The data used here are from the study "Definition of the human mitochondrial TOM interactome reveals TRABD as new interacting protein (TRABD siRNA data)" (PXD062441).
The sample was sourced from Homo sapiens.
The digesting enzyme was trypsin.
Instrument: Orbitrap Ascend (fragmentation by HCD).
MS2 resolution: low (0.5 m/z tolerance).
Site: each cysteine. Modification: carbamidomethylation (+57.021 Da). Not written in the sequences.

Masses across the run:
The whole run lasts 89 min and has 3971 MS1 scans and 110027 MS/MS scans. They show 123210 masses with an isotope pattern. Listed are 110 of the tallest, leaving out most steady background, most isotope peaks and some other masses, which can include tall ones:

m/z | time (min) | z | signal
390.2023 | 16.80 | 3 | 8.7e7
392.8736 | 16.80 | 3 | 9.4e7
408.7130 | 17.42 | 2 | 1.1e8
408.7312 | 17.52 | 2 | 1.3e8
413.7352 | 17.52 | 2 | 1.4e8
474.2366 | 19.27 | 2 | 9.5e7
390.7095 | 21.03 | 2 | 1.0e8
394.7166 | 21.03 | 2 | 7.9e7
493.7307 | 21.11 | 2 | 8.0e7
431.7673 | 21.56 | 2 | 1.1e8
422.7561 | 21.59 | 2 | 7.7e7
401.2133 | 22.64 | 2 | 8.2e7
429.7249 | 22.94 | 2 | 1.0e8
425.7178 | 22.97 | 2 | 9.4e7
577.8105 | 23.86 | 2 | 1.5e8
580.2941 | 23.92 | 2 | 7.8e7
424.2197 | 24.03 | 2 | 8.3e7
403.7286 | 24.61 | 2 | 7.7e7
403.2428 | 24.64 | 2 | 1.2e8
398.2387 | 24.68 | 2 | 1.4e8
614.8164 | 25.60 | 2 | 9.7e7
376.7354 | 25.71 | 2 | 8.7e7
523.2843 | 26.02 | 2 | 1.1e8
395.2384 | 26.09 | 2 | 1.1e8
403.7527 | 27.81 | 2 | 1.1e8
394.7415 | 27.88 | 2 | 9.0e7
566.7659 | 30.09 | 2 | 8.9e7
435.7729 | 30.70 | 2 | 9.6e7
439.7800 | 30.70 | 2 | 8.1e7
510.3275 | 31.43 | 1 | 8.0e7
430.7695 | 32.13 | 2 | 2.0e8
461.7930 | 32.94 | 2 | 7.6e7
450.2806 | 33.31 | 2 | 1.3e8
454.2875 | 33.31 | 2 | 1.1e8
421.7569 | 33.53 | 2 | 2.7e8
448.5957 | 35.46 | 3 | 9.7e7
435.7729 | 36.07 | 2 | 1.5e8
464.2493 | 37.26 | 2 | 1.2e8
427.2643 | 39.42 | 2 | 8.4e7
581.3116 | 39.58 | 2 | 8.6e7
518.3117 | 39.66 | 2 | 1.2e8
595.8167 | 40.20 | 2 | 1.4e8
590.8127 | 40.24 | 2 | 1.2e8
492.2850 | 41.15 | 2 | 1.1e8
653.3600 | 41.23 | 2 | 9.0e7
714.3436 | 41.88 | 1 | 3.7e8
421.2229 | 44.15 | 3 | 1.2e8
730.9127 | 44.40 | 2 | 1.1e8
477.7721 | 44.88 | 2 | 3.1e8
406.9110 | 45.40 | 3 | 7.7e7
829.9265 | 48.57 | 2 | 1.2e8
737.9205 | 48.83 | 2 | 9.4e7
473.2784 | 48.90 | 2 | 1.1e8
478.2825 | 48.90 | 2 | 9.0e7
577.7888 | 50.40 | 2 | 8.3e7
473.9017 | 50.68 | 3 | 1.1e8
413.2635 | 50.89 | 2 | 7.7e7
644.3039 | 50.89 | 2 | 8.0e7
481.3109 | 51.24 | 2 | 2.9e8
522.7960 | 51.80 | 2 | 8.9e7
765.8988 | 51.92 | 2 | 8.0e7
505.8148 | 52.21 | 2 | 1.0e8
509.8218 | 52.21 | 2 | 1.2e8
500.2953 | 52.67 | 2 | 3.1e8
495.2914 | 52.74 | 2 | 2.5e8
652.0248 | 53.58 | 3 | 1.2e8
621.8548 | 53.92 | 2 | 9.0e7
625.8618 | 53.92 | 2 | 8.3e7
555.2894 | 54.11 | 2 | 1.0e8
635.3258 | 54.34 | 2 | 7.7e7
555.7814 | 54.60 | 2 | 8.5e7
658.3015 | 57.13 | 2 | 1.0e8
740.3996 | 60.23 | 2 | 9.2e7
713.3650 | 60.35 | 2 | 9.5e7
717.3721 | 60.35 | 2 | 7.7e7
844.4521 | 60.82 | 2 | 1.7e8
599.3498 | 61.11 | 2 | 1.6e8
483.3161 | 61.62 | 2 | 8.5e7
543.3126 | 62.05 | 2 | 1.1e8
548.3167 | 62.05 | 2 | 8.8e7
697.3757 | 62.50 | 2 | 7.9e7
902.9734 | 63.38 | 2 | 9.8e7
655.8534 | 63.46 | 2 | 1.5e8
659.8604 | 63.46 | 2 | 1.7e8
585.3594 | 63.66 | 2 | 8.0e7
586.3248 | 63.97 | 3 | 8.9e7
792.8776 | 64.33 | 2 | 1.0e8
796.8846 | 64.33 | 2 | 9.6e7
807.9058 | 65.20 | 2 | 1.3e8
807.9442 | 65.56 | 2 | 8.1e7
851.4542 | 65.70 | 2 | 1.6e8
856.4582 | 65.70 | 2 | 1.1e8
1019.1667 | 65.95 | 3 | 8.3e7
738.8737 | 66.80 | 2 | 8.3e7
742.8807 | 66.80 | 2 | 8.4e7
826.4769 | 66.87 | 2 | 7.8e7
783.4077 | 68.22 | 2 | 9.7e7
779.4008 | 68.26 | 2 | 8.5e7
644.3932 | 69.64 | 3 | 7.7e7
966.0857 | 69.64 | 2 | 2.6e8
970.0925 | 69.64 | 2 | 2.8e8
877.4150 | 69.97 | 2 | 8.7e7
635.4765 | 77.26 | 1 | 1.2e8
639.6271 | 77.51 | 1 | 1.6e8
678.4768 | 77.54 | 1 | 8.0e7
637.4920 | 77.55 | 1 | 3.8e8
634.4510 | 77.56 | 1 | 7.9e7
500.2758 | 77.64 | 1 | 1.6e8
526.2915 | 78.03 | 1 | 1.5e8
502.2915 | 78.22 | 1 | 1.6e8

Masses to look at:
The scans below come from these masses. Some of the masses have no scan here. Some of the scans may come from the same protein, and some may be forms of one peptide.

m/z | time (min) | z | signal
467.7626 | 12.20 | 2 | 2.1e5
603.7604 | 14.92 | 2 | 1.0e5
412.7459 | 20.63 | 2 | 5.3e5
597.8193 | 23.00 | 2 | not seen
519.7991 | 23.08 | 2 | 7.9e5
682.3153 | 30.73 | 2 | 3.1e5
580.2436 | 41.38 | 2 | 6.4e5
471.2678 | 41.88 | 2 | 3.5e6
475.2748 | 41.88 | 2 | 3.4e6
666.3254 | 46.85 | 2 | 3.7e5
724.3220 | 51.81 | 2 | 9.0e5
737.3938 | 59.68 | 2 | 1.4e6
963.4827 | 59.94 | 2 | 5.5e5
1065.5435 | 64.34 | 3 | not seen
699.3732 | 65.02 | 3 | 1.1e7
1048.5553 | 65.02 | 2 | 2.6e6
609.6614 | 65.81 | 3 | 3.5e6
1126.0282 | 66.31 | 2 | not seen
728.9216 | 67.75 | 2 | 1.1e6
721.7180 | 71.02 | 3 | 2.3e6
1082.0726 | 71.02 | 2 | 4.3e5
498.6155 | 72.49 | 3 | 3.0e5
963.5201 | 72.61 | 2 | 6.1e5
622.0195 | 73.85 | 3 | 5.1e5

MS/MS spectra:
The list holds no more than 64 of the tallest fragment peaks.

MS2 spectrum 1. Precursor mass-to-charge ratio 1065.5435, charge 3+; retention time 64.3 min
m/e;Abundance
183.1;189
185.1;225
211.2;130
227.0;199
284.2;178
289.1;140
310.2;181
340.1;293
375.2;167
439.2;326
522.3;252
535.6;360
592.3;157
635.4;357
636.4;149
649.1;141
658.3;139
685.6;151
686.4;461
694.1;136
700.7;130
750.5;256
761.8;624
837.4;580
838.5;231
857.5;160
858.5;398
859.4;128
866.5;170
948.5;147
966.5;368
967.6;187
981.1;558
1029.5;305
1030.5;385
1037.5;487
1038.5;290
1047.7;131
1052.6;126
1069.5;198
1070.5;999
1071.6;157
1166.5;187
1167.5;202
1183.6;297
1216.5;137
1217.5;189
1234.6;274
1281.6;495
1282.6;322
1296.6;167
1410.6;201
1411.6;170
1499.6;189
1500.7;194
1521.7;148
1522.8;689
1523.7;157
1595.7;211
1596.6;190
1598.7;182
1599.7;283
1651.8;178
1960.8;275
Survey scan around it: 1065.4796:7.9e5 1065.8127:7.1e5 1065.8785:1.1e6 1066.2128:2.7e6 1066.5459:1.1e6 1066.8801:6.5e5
What each peak is:
1070.5 → y9
1522.8 → y13
761.8 → y13^2
837.4 → b15^2
981.1 → y17^2
686.4 → y5
858.5 → y7
1030.5 → y18^2
1183.6 → y10
1234.6 → b11
185.1 → y1
1166.5 → y10-17
1651.8 → y14
1296.6 → y11
1071.6 → y9 13C
1523.7 → y13 13C
592.3 → y10^2
948.5 → b8-17
649.1 → y11^2
859.4 → y7 13C
1052.6 → y9-18
Proposed peptides:
1. YASICQQNGIVPIVEPEILPDGDHDLK(+8.01)R(+10.01): 90%
From: Fructose-bisphosphate aldolase A (ALDOA, P04075) (or a close relative)

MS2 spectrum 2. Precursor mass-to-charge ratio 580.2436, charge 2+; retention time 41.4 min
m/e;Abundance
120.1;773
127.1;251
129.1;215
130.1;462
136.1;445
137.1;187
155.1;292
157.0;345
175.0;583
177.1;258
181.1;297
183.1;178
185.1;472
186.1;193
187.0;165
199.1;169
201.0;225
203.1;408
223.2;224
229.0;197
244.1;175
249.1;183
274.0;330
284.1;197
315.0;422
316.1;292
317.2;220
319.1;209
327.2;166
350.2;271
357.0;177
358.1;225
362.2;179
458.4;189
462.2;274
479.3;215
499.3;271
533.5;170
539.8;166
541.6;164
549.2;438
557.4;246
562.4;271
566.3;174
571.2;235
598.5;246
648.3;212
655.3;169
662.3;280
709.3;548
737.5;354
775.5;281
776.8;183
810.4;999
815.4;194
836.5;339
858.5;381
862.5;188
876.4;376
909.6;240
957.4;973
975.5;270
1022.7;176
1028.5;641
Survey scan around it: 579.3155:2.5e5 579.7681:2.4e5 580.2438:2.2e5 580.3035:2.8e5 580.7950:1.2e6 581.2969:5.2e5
What each peak is:
810.4 → y6
957.4 → y7
120.1 → imm. F
1028.5 → y8
175.0 → a2
709.3 → y5
185.1 → b2-18
549.2 → y4
315.0 → y2
203.1 → b2
155.1 → y1
462.2 → y3
350.2 → b3
571.2 → precursor-18^2
479.3 → y7^2
Proposed peptides:
1. MAFTCSFCK(+8.01): 99%
From: DBIRD complex subunit ZNF326 (ZNF326, Q5BKZ1)

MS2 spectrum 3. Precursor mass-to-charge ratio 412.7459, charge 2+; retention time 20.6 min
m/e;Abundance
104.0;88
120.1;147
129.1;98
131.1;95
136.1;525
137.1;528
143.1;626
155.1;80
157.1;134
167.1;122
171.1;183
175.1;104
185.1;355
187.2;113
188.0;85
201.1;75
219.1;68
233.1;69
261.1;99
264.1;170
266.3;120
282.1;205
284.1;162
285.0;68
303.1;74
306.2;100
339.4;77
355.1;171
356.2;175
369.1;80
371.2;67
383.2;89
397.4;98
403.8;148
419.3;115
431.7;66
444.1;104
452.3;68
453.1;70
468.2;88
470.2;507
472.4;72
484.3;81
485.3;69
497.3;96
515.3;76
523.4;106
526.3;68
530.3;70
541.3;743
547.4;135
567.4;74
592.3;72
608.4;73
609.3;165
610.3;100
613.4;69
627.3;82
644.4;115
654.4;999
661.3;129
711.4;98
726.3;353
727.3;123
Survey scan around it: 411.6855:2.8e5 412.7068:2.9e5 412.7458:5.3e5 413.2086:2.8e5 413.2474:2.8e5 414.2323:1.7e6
What each peak is:
654.4 → y6
541.3 → y5
143.1 → a2
470.2 → y4
185.1 → y1
282.1 → y2
171.1 → b2
355.1 → b4
264.1 → y2-18
284.1 → b3
403.8 → precursor-18^2
167.1 → y1-18
383.2 → y3
515.3 → a6
453.1 → y4-17
526.3 → b6-17
452.3 → y4-18
Proposed peptides:
1. AVLASTPR(+10.01): 99%
From: MMS19 nucleotide excision repair protein homolog (MMS19, Q96T76)

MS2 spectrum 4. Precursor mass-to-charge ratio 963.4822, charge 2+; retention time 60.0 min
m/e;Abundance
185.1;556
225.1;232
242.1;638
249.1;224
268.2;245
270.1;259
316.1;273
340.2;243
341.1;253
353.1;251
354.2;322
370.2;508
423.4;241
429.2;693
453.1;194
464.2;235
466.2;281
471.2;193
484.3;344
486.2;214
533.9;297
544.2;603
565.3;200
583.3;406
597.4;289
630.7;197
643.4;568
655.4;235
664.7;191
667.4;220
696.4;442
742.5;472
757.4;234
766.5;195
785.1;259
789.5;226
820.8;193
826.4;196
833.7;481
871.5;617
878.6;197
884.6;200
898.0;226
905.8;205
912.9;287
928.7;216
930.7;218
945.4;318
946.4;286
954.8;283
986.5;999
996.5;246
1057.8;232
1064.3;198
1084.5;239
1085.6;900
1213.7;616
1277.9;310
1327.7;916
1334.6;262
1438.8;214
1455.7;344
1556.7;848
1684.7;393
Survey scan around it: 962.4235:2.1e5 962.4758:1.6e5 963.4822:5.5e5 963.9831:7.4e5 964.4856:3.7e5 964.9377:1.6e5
What each peak is:
986.5 → y8
1327.7 → y11
1085.6 → y9
1556.7 → y13
429.2 → y3
242.1 → b2
871.5 → y7
1213.7 → y10
544.2 → y4
643.4 → y5
185.1 → y1
370.2 → b3
742.5 → y6
1684.7 → y14
1455.7 → y12
954.8 → precursor-18^2
316.1 → y2
353.1 → b3-17
655.4 → y11-18^2
225.1 → b2-17
898.0 → y15-18^2
453.1 → b4-18
471.2 → b4
Proposed peptides:
1. LQQTQNQVDEVVDIMR(+10.01): 99%
From: Vesicle-associated membrane protein 3 (VAMP3, Q15836)

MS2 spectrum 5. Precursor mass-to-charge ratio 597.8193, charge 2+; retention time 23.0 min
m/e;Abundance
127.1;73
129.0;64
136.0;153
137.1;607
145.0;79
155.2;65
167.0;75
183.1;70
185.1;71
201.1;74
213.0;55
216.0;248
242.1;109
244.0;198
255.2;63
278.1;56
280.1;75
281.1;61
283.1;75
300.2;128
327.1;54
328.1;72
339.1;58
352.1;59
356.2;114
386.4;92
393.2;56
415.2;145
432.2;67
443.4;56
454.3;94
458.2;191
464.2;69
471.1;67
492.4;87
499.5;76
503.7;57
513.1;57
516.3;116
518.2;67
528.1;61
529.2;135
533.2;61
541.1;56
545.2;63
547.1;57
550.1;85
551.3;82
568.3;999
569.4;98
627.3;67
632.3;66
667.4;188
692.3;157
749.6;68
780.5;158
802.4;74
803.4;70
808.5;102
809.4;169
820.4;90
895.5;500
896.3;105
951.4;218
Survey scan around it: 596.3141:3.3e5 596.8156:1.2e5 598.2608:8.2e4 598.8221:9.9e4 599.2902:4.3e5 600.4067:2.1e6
What each peak is:
568.3 → y5
137.1 → y1-18
895.5 → y8
667.4 → y6
780.5 → y7
415.2 → b3
300.2 → b2
516.3 → y9^2
356.2 → y3
242.1 → y2
896.3 → y8 13C
569.4 → y5 13C
283.1 → b2-17
627.3 → b5
471.1 → y4
155.2 → y1
339.1 → y3-17
Proposed peptides:
1. YK(+8.01)DLVPDNSK(+8.01): 99%
From: RNA transcription, translation and transport factor protein (RTRAF, Q9Y224)

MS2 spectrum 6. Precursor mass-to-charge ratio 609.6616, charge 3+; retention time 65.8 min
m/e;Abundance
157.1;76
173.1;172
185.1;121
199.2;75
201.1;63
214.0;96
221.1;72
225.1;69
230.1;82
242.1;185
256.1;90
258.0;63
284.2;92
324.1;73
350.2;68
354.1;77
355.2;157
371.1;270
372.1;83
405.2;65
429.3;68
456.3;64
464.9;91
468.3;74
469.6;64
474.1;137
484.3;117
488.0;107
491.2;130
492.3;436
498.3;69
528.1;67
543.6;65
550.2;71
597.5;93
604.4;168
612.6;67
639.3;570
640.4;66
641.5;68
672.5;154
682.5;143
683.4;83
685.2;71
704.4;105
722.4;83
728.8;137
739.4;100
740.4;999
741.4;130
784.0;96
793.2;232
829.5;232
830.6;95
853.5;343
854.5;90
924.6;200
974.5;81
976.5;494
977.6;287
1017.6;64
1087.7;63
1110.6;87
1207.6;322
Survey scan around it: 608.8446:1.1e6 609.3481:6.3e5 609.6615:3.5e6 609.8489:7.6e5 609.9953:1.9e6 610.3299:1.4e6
What each peak is:
740.4 → y6
639.3 → y5
492.3 → y4
853.5 → y7
1207.6 → y10
371.1 → b3
924.6 → y8
242.1 → y2
604.4 → y10^2
672.5 → y11^2
728.8 → y12^2
741.4 → y6 13C
185.1 → y1
484.3 → b4
488.0 → b8^2
854.5 → y7 13C
1110.6 → y9
722.4 → y6-18
372.1 → b3 13C
230.1 → a2
974.5 → b8
225.1 → y2-17
640.4 → y5 13C
405.2 → y3
456.3 → a4
1087.7 → b9
258.0 → b2
Proposed peptides:
1. CPLLK(+8.01)PWALTFSYGR(+10.01): 99%
From: Fructose-bisphosphate aldolase A (ALDOA, P04075)

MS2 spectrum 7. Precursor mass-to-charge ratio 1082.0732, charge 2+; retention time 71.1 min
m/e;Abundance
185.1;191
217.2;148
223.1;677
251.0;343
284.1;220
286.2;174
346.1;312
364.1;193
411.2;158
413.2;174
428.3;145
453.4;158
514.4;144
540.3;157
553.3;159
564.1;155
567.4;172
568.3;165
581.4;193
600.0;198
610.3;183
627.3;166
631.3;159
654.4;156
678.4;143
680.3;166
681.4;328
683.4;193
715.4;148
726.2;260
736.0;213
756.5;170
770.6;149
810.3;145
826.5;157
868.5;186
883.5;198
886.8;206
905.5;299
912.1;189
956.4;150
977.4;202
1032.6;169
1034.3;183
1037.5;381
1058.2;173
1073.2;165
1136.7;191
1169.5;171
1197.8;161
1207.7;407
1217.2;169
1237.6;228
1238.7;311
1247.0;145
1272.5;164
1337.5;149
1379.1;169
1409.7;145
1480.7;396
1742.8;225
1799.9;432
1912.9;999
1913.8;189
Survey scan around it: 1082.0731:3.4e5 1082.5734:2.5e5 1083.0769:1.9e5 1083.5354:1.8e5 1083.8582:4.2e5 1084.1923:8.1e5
What each peak is:
1912.9 → y18
223.1 → a2
1799.9 → y17
1207.7 → y11
1480.7 → y14
1037.5 → y9
251.0 → b2
681.4 → y6
346.1 → b3-18
1742.8 → y16
364.1 → b3
683.4 → b6
1136.7 → y10
185.1 → y1
1913.8 → y18 13C
610.3 → y5
756.5 → a7
1073.2 → precursor-18^2
411.2 → y3
540.3 → a5
956.4 → b9
810.3 → y7
514.4 → b10^2
Proposed peptides:
1. HILGFDTGDAVLNEAAQILR(+10.01): 99%
From: RNA transcription, translation and transport factor protein (RTRAF, Q9Y224)

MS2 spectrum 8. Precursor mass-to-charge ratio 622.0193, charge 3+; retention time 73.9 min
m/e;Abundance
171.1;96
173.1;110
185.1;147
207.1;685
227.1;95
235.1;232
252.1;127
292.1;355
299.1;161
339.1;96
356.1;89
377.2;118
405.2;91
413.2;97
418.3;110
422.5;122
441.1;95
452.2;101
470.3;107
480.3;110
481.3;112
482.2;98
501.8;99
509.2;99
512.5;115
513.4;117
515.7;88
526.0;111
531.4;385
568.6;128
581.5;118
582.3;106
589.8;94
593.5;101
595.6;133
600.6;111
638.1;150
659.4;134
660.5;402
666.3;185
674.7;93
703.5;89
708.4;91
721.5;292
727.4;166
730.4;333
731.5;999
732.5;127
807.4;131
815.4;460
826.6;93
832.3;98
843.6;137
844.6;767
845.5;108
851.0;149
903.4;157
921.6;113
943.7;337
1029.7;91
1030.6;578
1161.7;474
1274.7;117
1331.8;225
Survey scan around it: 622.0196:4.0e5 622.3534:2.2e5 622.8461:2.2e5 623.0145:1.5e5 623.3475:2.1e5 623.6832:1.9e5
What each peak is:
731.5 → y6
844.6 → y7
207.1 → a2
1030.6 → y9
1161.7 → y10
815.4 → y15^2
660.5 → y5
531.4 → y4
292.1 → b3
943.7 → y8
730.4 → y13^2
721.5 → y13-18^2
235.1 → b2
1331.8 → y12
666.3 → y12^2
638.1 → y11^2
851.0 → y16^2
252.1 → y2
732.5 → y6 13C
581.5 → y10^2
377.2 → a4
1274.7 → y11
921.6 → b9
418.3 → y3
845.5 → y7 13C
452.2 → b9-18^2
501.8 → b10-18^2
405.2 → b4
703.5 → b7
Proposed peptides:
1. YAGLQGLMSVLAEIR(+10.01)PK(+8.01): 99%
From: Glycogen debranching enzyme (AGL, P35573)

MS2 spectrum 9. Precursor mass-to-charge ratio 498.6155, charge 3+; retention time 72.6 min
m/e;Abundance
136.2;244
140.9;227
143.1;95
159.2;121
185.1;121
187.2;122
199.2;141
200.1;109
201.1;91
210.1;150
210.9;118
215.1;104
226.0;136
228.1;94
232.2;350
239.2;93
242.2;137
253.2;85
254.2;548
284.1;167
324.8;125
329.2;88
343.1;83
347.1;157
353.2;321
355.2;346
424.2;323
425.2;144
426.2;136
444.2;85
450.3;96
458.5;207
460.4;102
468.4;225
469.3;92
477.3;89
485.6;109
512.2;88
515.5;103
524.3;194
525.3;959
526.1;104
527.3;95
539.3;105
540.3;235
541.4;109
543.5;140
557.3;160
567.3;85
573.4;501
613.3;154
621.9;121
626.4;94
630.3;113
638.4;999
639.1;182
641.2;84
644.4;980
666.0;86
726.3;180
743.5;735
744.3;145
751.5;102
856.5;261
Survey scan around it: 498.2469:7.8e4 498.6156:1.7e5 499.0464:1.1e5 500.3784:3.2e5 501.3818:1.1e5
What each peak is:
638.4 → y6
525.3 → y5
743.5 → b6
355.2 → y3
424.2 → b4-18
856.5 → b7
468.4 → y4
284.1 → y2
557.3 → b5
744.3 → b6 13C
159.2 → imm. W
185.1 → y1
485.6 → b8^2
539.3 → b5-18
526.1 → y5 13C
751.5 → y7
450.3 → y4-18
329.2 → b3
Proposed peptides:
1. QEAIDWLLGLAVR(+10.01): 99%
From: RNA transcription, translation and transport factor protein (RTRAF, Q9Y224)

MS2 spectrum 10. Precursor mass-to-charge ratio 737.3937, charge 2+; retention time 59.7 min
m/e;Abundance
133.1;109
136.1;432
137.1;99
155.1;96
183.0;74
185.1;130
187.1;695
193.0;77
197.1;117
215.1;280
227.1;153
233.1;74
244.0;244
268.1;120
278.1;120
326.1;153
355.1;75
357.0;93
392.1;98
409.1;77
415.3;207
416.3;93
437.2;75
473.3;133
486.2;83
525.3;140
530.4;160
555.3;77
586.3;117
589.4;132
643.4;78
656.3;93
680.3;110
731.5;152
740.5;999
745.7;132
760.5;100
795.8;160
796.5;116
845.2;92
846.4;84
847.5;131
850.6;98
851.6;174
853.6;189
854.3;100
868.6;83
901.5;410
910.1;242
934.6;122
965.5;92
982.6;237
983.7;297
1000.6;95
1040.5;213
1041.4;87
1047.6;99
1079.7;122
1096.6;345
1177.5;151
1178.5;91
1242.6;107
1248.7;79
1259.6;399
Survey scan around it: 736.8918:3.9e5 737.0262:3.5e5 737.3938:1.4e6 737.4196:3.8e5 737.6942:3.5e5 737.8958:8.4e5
What each peak is:
740.5 → y6
187.1 → a2
136.1 → imm. Y
1259.6 → y10
1096.6 → y9
215.1 → b2
982.6 → y8
415.3 → y3
530.4 → y4
268.1 → y2
197.1 → b2-18
1242.6 → y10-17
850.6 → y7-18
155.1 → y1
965.5 → y8-17
868.6 → y7
643.4 → y5
Proposed peptides:
1. TLYNNQPIDFLK(+8.01): 99%
From: Bleomycin hydrolase (BLMH, Q13867)

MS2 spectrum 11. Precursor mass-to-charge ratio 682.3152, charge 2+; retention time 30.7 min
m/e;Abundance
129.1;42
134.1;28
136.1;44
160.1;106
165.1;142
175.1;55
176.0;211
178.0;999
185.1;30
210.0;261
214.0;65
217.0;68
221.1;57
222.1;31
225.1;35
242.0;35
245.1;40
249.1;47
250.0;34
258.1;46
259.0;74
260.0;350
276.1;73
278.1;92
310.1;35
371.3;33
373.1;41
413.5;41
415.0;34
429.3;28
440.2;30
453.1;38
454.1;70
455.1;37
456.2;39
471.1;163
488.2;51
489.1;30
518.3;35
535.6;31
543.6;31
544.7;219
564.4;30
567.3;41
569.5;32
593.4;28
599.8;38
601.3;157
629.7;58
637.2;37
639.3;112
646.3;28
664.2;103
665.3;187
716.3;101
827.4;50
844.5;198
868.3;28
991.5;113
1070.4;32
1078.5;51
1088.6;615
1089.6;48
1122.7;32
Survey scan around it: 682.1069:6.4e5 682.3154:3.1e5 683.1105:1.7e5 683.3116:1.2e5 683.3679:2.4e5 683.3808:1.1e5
What each peak is:
1088.6 → y10
544.7 → y10^2
844.5 → y8
601.3 → y6
991.5 → y9
716.3 → y7
276.1 → b2
827.4 → y8-17
1089.6 → y10 13C
258.1 → b2-18
185.1 → y1
440.2 → y4-17
Proposed peptides:
1. FQPFQDGSSGQR(+10.01): 99%
From: MMS19 nucleotide excision repair protein homolog (MMS19, Q96T76)

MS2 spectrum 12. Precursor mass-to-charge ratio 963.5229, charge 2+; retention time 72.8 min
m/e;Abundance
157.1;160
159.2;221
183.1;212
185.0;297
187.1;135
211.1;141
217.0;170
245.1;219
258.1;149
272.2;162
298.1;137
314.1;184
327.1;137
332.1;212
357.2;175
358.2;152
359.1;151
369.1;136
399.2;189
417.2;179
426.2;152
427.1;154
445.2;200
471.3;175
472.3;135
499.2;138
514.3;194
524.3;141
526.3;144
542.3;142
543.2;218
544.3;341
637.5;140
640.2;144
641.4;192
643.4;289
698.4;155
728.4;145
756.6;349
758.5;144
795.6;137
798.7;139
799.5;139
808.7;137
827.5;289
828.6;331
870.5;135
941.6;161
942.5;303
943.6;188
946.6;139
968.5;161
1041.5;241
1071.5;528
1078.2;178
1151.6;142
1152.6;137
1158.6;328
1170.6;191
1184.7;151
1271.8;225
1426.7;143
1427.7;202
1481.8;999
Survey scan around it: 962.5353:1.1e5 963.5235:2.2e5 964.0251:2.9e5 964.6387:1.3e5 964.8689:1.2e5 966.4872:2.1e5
What each peak is:
1481.8 → y13
1071.5 → y9
544.3 → y4
1158.6 → y10
185.0 → y1
827.5 → a8
1271.8 → y11
245.1 → b2
332.1 → b3
445.2 → y3 or b4
514.3 → a5
314.1 → b3-18
417.2 → a4
526.3 → y4-18
542.3 → b5
524.3 → b5-18
Proposed peptides:
1. FPSLPILSPALMDVPYR(+10.01): 99%
From: Glycogen debranching enzyme (AGL, P35573)

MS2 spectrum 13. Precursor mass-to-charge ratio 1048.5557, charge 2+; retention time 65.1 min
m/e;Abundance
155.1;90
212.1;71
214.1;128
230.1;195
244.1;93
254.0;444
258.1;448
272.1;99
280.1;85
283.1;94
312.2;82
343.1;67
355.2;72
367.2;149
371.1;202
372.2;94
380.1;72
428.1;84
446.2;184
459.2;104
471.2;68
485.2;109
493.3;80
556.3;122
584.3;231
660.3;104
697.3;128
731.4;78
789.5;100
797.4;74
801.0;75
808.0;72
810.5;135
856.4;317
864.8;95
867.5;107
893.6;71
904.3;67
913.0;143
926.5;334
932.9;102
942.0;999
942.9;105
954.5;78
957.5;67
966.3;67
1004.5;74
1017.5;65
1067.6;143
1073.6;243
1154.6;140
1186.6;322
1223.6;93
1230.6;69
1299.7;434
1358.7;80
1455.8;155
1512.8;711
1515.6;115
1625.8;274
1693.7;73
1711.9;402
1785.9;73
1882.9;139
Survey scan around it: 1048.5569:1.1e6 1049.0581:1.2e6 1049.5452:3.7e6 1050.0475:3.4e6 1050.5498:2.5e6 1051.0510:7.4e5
What each peak is:
942.0 → y16^2
1512.8 → y13
1299.7 → y10
926.5 → y7
1186.6 → y9
1625.8 → y14
1073.6 → y8
584.3 → b5
446.2 → y3
1455.8 → y12
1882.9 → y16
214.1 → b2
556.3 → a5
660.3 → y5
789.5 → y6
283.1 → y2 or a3
155.1 → y1
428.1 → y3-18
797.4 → b8
471.2 → b4
Proposed peptides:
1. VNPCIGGVILFHETLYQK(+8.01): 99%
From: Fructose-bisphosphate aldolase A (ALDOA, P04075)

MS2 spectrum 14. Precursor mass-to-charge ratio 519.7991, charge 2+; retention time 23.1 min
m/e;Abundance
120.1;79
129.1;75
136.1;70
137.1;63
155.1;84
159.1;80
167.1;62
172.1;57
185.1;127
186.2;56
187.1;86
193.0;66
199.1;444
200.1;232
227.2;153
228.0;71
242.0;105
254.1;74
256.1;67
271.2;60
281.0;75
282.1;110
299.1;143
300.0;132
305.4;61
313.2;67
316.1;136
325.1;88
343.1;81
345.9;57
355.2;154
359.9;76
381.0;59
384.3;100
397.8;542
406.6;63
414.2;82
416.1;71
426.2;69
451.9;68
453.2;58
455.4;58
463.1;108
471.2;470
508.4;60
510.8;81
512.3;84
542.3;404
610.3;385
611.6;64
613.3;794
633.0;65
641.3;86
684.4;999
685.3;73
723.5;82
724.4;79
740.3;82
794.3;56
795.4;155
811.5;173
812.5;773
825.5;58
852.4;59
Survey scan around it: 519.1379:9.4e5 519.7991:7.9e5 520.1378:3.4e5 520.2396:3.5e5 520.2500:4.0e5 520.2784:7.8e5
What each peak is:
684.4 → y8
613.3 → y7
812.5 → y9
471.2 → y5
199.1 → a2
542.3 → y6
795.4 → y9-17
355.2 → b3
227.2 → b2
185.1 → y1
325.1 → y3-18
414.2 → y4
510.8 → precursor-18^2
343.1 → y3
685.3 → y8 13C
426.2 → b4
256.1 → y2
167.1 → y1-18
453.2 → y5-18
Proposed peptides:
1. LLQAAAGASAR(+10.01): 99%
From: MMS19 nucleotide excision repair protein homolog (MMS19, Q96T76)

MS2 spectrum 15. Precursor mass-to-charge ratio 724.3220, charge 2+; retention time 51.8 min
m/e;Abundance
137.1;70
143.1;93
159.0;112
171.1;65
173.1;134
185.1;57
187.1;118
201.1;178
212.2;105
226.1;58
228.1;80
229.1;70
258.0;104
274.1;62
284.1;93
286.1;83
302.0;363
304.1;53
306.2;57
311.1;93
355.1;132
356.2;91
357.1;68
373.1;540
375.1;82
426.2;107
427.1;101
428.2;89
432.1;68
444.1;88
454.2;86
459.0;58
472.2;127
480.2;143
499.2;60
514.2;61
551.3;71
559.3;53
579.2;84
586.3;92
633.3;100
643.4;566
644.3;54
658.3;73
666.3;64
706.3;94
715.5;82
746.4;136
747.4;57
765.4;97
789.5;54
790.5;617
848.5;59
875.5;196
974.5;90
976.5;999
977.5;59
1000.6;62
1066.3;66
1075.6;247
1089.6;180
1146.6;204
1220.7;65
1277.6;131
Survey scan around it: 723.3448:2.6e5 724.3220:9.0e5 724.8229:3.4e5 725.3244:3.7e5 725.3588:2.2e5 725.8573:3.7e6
What each peak is:
976.5 → y8
790.5 → y7
643.4 → y6
373.1 → b4
302.0 → b3
1075.6 → y9
1146.6 → y10
173.1 → b2
355.1 → b4-18
472.2 → b5
159.0 → imm. W
426.2 → y4
212.2 → y2
284.1 → b3-18
311.1 → y3
586.3 → y5
454.2 → b5-18
715.5 → precursor-18^2
658.3 → b6
137.1 → y1-18
274.1 → a3
977.5 → y8 13C
644.3 → y6 13C
Proposed peptides:
1. DGEAVWFGCDVGK(+8.01): 99%
From: Bleomycin hydrolase (BLMH, Q13867)

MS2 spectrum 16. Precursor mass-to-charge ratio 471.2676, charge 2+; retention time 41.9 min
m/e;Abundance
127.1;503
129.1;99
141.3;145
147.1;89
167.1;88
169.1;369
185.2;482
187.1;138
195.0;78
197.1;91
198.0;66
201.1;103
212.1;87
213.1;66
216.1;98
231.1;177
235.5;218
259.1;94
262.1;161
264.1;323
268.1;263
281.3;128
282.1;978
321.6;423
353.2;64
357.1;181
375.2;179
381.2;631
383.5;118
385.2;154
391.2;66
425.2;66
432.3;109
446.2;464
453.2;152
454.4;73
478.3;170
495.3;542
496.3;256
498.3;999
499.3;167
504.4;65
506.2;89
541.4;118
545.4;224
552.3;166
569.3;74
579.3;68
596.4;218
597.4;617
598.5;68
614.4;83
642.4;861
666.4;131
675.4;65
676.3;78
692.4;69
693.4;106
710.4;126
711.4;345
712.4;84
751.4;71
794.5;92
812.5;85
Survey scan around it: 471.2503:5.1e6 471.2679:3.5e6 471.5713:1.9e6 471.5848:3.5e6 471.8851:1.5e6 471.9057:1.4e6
What each peak is:
282.1 → b3-18
642.4 → y6
446.2 → y4
321.6 → y6^2
169.1 → b2-18
545.4 → y5
375.2 → y3
478.3 → b5-18
262.1 → y2
187.1 → b2
129.1 → y1-18
794.5 → y8-18
147.1 → y1
812.5 → y8
Proposed peptides:
1. EGLPVALDK: 99%
From: RNA transcription, translation and transport factor protein (RTRAF, Q9Y224)

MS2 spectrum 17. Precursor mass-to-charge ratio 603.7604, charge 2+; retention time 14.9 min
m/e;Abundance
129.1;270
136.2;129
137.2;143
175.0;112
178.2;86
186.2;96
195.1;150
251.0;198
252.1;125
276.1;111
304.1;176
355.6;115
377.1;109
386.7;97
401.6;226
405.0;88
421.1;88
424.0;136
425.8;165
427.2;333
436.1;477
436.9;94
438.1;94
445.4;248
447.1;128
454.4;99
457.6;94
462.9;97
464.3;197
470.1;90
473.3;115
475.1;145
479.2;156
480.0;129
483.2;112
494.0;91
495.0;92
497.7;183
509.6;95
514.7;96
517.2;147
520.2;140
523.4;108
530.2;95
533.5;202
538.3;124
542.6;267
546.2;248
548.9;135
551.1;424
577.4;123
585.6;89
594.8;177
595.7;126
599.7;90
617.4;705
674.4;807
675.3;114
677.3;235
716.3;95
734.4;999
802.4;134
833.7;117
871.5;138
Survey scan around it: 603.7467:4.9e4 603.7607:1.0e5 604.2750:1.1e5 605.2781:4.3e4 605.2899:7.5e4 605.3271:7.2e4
What each peak is:
734.4 → y7
617.4 → b6
436.1 → y8^2
427.2 → y4
677.3 → y6
251.0 → a2
594.8 → precursor-18^2
871.5 → y8
136.2 → imm. Y
473.3 → b4
530.2 → b5
Proposed peptides:
1. DYGHGSYGGQR(+10.01): 99%
From: DBIRD complex subunit ZNF326 (ZNF326, Q5BKZ1)

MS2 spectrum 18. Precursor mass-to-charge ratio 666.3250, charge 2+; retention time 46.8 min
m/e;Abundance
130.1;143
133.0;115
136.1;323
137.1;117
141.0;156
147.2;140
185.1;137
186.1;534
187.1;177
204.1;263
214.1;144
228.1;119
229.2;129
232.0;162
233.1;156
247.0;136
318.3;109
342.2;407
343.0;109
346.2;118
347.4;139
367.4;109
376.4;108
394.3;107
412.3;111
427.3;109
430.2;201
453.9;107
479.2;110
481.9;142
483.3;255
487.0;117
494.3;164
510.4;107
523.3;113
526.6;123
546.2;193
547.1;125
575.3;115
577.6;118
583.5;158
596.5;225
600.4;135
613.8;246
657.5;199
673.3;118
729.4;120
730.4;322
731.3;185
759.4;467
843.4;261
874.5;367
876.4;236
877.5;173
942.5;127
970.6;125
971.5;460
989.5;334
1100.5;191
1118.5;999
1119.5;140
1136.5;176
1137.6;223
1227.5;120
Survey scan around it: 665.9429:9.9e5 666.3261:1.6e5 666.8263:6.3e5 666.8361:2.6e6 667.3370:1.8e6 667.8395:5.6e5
What each peak is:
1118.5 → y9
186.1 → a2
759.4 → y6
874.5 → y7
989.5 → y8
136.1 → imm. Y
483.3 → y4
596.5 → y5
430.2 → a4
657.5 → precursor-18^2
1100.5 → y9-18
214.1 → b2
1119.5 → y9 13C
185.1 → y1
412.3 → y3
394.3 → y3-18
Proposed peptides:
1. NVEDDYIANLR(+10.01): 99%
From: DnaJ homolog subfamily B member 12 (DNAJB12, Q9NXW2)

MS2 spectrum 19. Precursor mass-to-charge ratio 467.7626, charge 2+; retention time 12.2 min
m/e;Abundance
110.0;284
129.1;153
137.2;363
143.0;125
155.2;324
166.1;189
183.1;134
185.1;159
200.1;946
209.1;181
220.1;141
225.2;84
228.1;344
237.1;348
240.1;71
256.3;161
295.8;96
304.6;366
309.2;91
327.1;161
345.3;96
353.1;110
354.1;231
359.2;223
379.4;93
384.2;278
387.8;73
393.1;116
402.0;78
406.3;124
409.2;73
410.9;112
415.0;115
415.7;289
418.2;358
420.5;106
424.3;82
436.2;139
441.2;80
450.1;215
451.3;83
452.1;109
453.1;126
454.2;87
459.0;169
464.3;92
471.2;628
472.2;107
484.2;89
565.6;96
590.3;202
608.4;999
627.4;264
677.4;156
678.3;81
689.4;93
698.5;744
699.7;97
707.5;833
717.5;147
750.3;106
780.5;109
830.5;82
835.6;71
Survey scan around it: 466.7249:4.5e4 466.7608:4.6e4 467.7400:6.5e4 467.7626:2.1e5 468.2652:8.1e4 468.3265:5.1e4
What each peak is:
608.4 → y6
200.1 → a2
707.5 → y7
471.2 → y5
304.6 → y6^2 or b6^2
137.2 → y1-18
228.1 → b2
155.2 → y1
110.0 → imm. H
384.2 → y4
590.3 → b6-18 or y6-18
459.0 → precursor-18^2
256.3 → y2
327.1 → y3 or b3
410.9 → y8^2
780.5 → b8
472.2 → y5 13C
464.3 → b4
309.2 → b3-18 or y3-18
402.0 → y8-18^2
Proposed peptides:
1. NLVHSGATK(+8.01): 99%
From: Bleomycin hydrolase (BLMH, Q13867)

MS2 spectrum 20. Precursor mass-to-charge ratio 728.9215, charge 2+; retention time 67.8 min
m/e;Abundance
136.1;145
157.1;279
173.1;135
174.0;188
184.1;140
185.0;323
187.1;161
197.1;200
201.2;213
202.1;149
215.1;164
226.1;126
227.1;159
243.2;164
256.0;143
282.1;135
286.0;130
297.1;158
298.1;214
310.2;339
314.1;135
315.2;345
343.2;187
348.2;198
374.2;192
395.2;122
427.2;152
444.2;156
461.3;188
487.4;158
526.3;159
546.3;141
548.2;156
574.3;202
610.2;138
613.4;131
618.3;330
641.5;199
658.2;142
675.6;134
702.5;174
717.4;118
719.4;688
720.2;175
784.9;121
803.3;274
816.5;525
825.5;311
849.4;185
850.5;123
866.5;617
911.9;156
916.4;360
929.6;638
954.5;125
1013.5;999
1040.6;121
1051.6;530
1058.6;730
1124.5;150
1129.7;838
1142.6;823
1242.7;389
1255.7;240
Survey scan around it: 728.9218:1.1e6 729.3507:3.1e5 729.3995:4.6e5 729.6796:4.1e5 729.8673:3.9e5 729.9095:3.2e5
What each peak is:
1129.7 → y9
1058.6 → y8
929.6 → y7
866.5 → b8-17
816.5 → y6
1242.7 → y10
310.2 → b3-18
185.0 → y1
1255.7 → b11-17
574.3 → y4
197.1 → b2-18
641.5 → b6
348.2 → y2
461.3 → y3
702.5 → y5
215.1 → b2
187.1 → a2
136.1 → imm. Y
1040.6 → y8-18
Proposed peptides:
1. LTLAELNQILYR(+10.01): 99%
From: Glycogen debranching enzyme (AGL, P35573)

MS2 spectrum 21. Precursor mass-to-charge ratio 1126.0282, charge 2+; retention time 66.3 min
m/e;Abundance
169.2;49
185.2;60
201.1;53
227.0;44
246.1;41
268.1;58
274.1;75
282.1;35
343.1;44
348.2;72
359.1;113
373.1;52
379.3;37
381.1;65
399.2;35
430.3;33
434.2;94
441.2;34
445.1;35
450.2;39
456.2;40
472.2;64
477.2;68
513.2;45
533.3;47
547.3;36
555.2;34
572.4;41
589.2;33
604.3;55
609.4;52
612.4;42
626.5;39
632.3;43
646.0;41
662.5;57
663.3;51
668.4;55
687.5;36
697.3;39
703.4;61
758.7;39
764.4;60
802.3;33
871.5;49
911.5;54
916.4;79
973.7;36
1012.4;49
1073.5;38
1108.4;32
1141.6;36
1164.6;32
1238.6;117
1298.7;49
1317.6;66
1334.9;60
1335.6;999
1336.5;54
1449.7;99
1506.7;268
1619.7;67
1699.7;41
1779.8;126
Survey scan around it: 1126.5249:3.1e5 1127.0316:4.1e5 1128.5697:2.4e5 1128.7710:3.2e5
What each peak is:
1335.6 → y10
1506.7 → y12
1779.8 → y14
1238.6 → y9
359.1 → b3
1449.7 → y11
916.4 → b8
348.2 → y2
477.2 → y3
1619.7 → y13
1317.6 → y10-18
472.2 → b4
764.4 → y5
185.2 → y1
604.3 → a5
668.4 → y10^2
1336.5 → y10 13C
911.5 → y6
663.3 → y4
1012.4 → y7
632.3 → b5
1141.6 → y8
802.3 → b7
Proposed peptides:
1. VVCICLGNPPETFTWEYR(+10.01): 99%
From: Bleomycin hydrolase (BLMH, Q13867)

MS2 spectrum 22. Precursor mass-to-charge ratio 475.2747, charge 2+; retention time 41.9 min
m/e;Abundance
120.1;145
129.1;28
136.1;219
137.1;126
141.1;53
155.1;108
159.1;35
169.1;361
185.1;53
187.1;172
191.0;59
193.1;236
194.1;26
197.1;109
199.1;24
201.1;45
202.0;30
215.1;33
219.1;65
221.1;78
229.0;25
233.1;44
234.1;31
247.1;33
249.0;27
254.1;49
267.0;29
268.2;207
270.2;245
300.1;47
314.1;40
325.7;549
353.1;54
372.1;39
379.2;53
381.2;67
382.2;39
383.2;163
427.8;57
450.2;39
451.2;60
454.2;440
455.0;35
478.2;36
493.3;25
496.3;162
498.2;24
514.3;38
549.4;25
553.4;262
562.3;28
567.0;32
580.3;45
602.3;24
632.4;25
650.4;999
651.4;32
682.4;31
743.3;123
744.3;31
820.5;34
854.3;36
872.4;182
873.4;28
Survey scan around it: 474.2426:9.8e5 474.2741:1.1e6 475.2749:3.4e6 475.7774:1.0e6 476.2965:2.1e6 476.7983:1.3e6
Against scan 16, this peptide measures about 8.01 Da heavier. The peaks in common include scan 16's b2. Shifted by that mass: scan 16's y1 to 155.1, y2 to 270.2, y3 to 383.2, y4 to 454.2, y5 to 553.4.
What each peak is:
650.4 → y6
325.7 → y6^2
454.2 → y4
169.1 → b2-18
553.4 → y5
270.2 → y2
268.2 → y5-18^2
187.1 → b2
383.2 → y3
496.3 → b5
155.1 → y1
379.2 → b4-18
300.1 → b3
478.2 → b5-18
159.1 → a2
820.5 → y8
651.4 → y6 13C
632.4 → y6-18
549.4 → b6-18
Proposed peptides:
1. EGLPVALDK(+8.01): 99%
From: RNA transcription, translation and transport factor protein (RTRAF, Q9Y224)

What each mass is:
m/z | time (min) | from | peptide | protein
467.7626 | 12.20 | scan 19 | NLVHSGATK(+8.01) | BLMH
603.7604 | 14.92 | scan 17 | DYGHGSYGGQR(+10.01) | ZNF326
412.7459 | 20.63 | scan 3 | AVLASTPR(+10.01) | MMS19
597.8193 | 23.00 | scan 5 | YK(+8.01)DLVPDNSK(+8.01) | RTRAF
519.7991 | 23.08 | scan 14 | LLQAAAGASAR(+10.01) | MMS19
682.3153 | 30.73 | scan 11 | FQPFQDGSSGQR(+10.01) | MMS19
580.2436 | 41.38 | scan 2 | MAFTCSFCK(+8.01) | ZNF326
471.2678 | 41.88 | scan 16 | EGLPVALDK | RTRAF
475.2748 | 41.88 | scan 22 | EGLPVALDK(+8.01) | RTRAF
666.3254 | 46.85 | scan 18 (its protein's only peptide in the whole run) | NVEDDYIANLR(+10.01) | DNAJB12 (rests on one peptide)
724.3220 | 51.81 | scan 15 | DGEAVWFGCDVGK(+8.01) | BLMH
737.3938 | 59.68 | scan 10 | TLYNNQPIDFLK(+8.01) | BLMH
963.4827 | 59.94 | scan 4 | LQQTQNQVDEVVDIMR(+10.01) | VAMP3
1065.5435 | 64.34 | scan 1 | YASICQQNGIVPIVEPEILPDGDHDLK(+8.01)R(+10.01) | ALDOA (or a close relative)
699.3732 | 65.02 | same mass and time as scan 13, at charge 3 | VNPCIGGVILFHETLYQK(+8.01) | ALDOA
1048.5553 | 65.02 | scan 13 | VNPCIGGVILFHETLYQK(+8.01) | ALDOA
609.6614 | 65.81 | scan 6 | CPLLK(+8.01)PWALTFSYGR(+10.01) | ALDOA
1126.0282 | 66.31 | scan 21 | VVCICLGNPPETFTWEYR(+10.01) | BLMH
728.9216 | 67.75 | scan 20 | LTLAELNQILYR(+10.01) | AGL
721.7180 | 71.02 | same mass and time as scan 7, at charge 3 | HILGFDTGDAVLNEAAQILR(+10.01) | RTRAF
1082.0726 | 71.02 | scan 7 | HILGFDTGDAVLNEAAQILR(+10.01) | RTRAF
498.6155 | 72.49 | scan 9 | QEAIDWLLGLAVR(+10.01) | RTRAF
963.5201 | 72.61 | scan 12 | FPSLPILSPALMDVPYR(+10.01) | AGL
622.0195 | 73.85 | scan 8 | YAGLQGLMSVLAEIR(+10.01)PK(+8.01) | AGL

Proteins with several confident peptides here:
- Scans 1, 6 and 13: 3 peptides of Fructose-bisphosphate aldolase A (ALDOA, P04075). These scans cover residues 70-87, 174-201 and 290-304 of its 364 residues. 1 of the peptides could also come from a close relative.
- Scans 2 and 17: 2 peptides of DBIRD complex subunit ZNF326 (ZNF326, Q5BKZ1). These scans cover residues 37-47 and 310-318 of its 582 residues.
- Scans 3, 11 and 14: 3 peptides of MMS19 nucleotide excision repair protein homolog (MMS19, Q96T76). These scans cover residues 247-254, 374-384 and 701-712 of its 1030 residues.
- Scans 5, 7, 9, 16 and 22: 4 peptides of RNA transcription, translation and transport factor protein (RTRAF, Q9Y224). These scans cover residues 77-89, 99-108 and 177-205 of its 244 residues.
- Scans 8, 12 and 20: 3 peptides of Glycogen debranching enzyme (AGL, P35573). These scans cover residues 899-910, 933-949 and 1053-1069 of its 1532 residues.
- Scans 10, 15, 19 and 21: 4 peptides of Bleomycin hydrolase (BLMH, Q13867). These scans cover residues 194-202, 219-236, 298-309 and 318-330 of its 455 residues.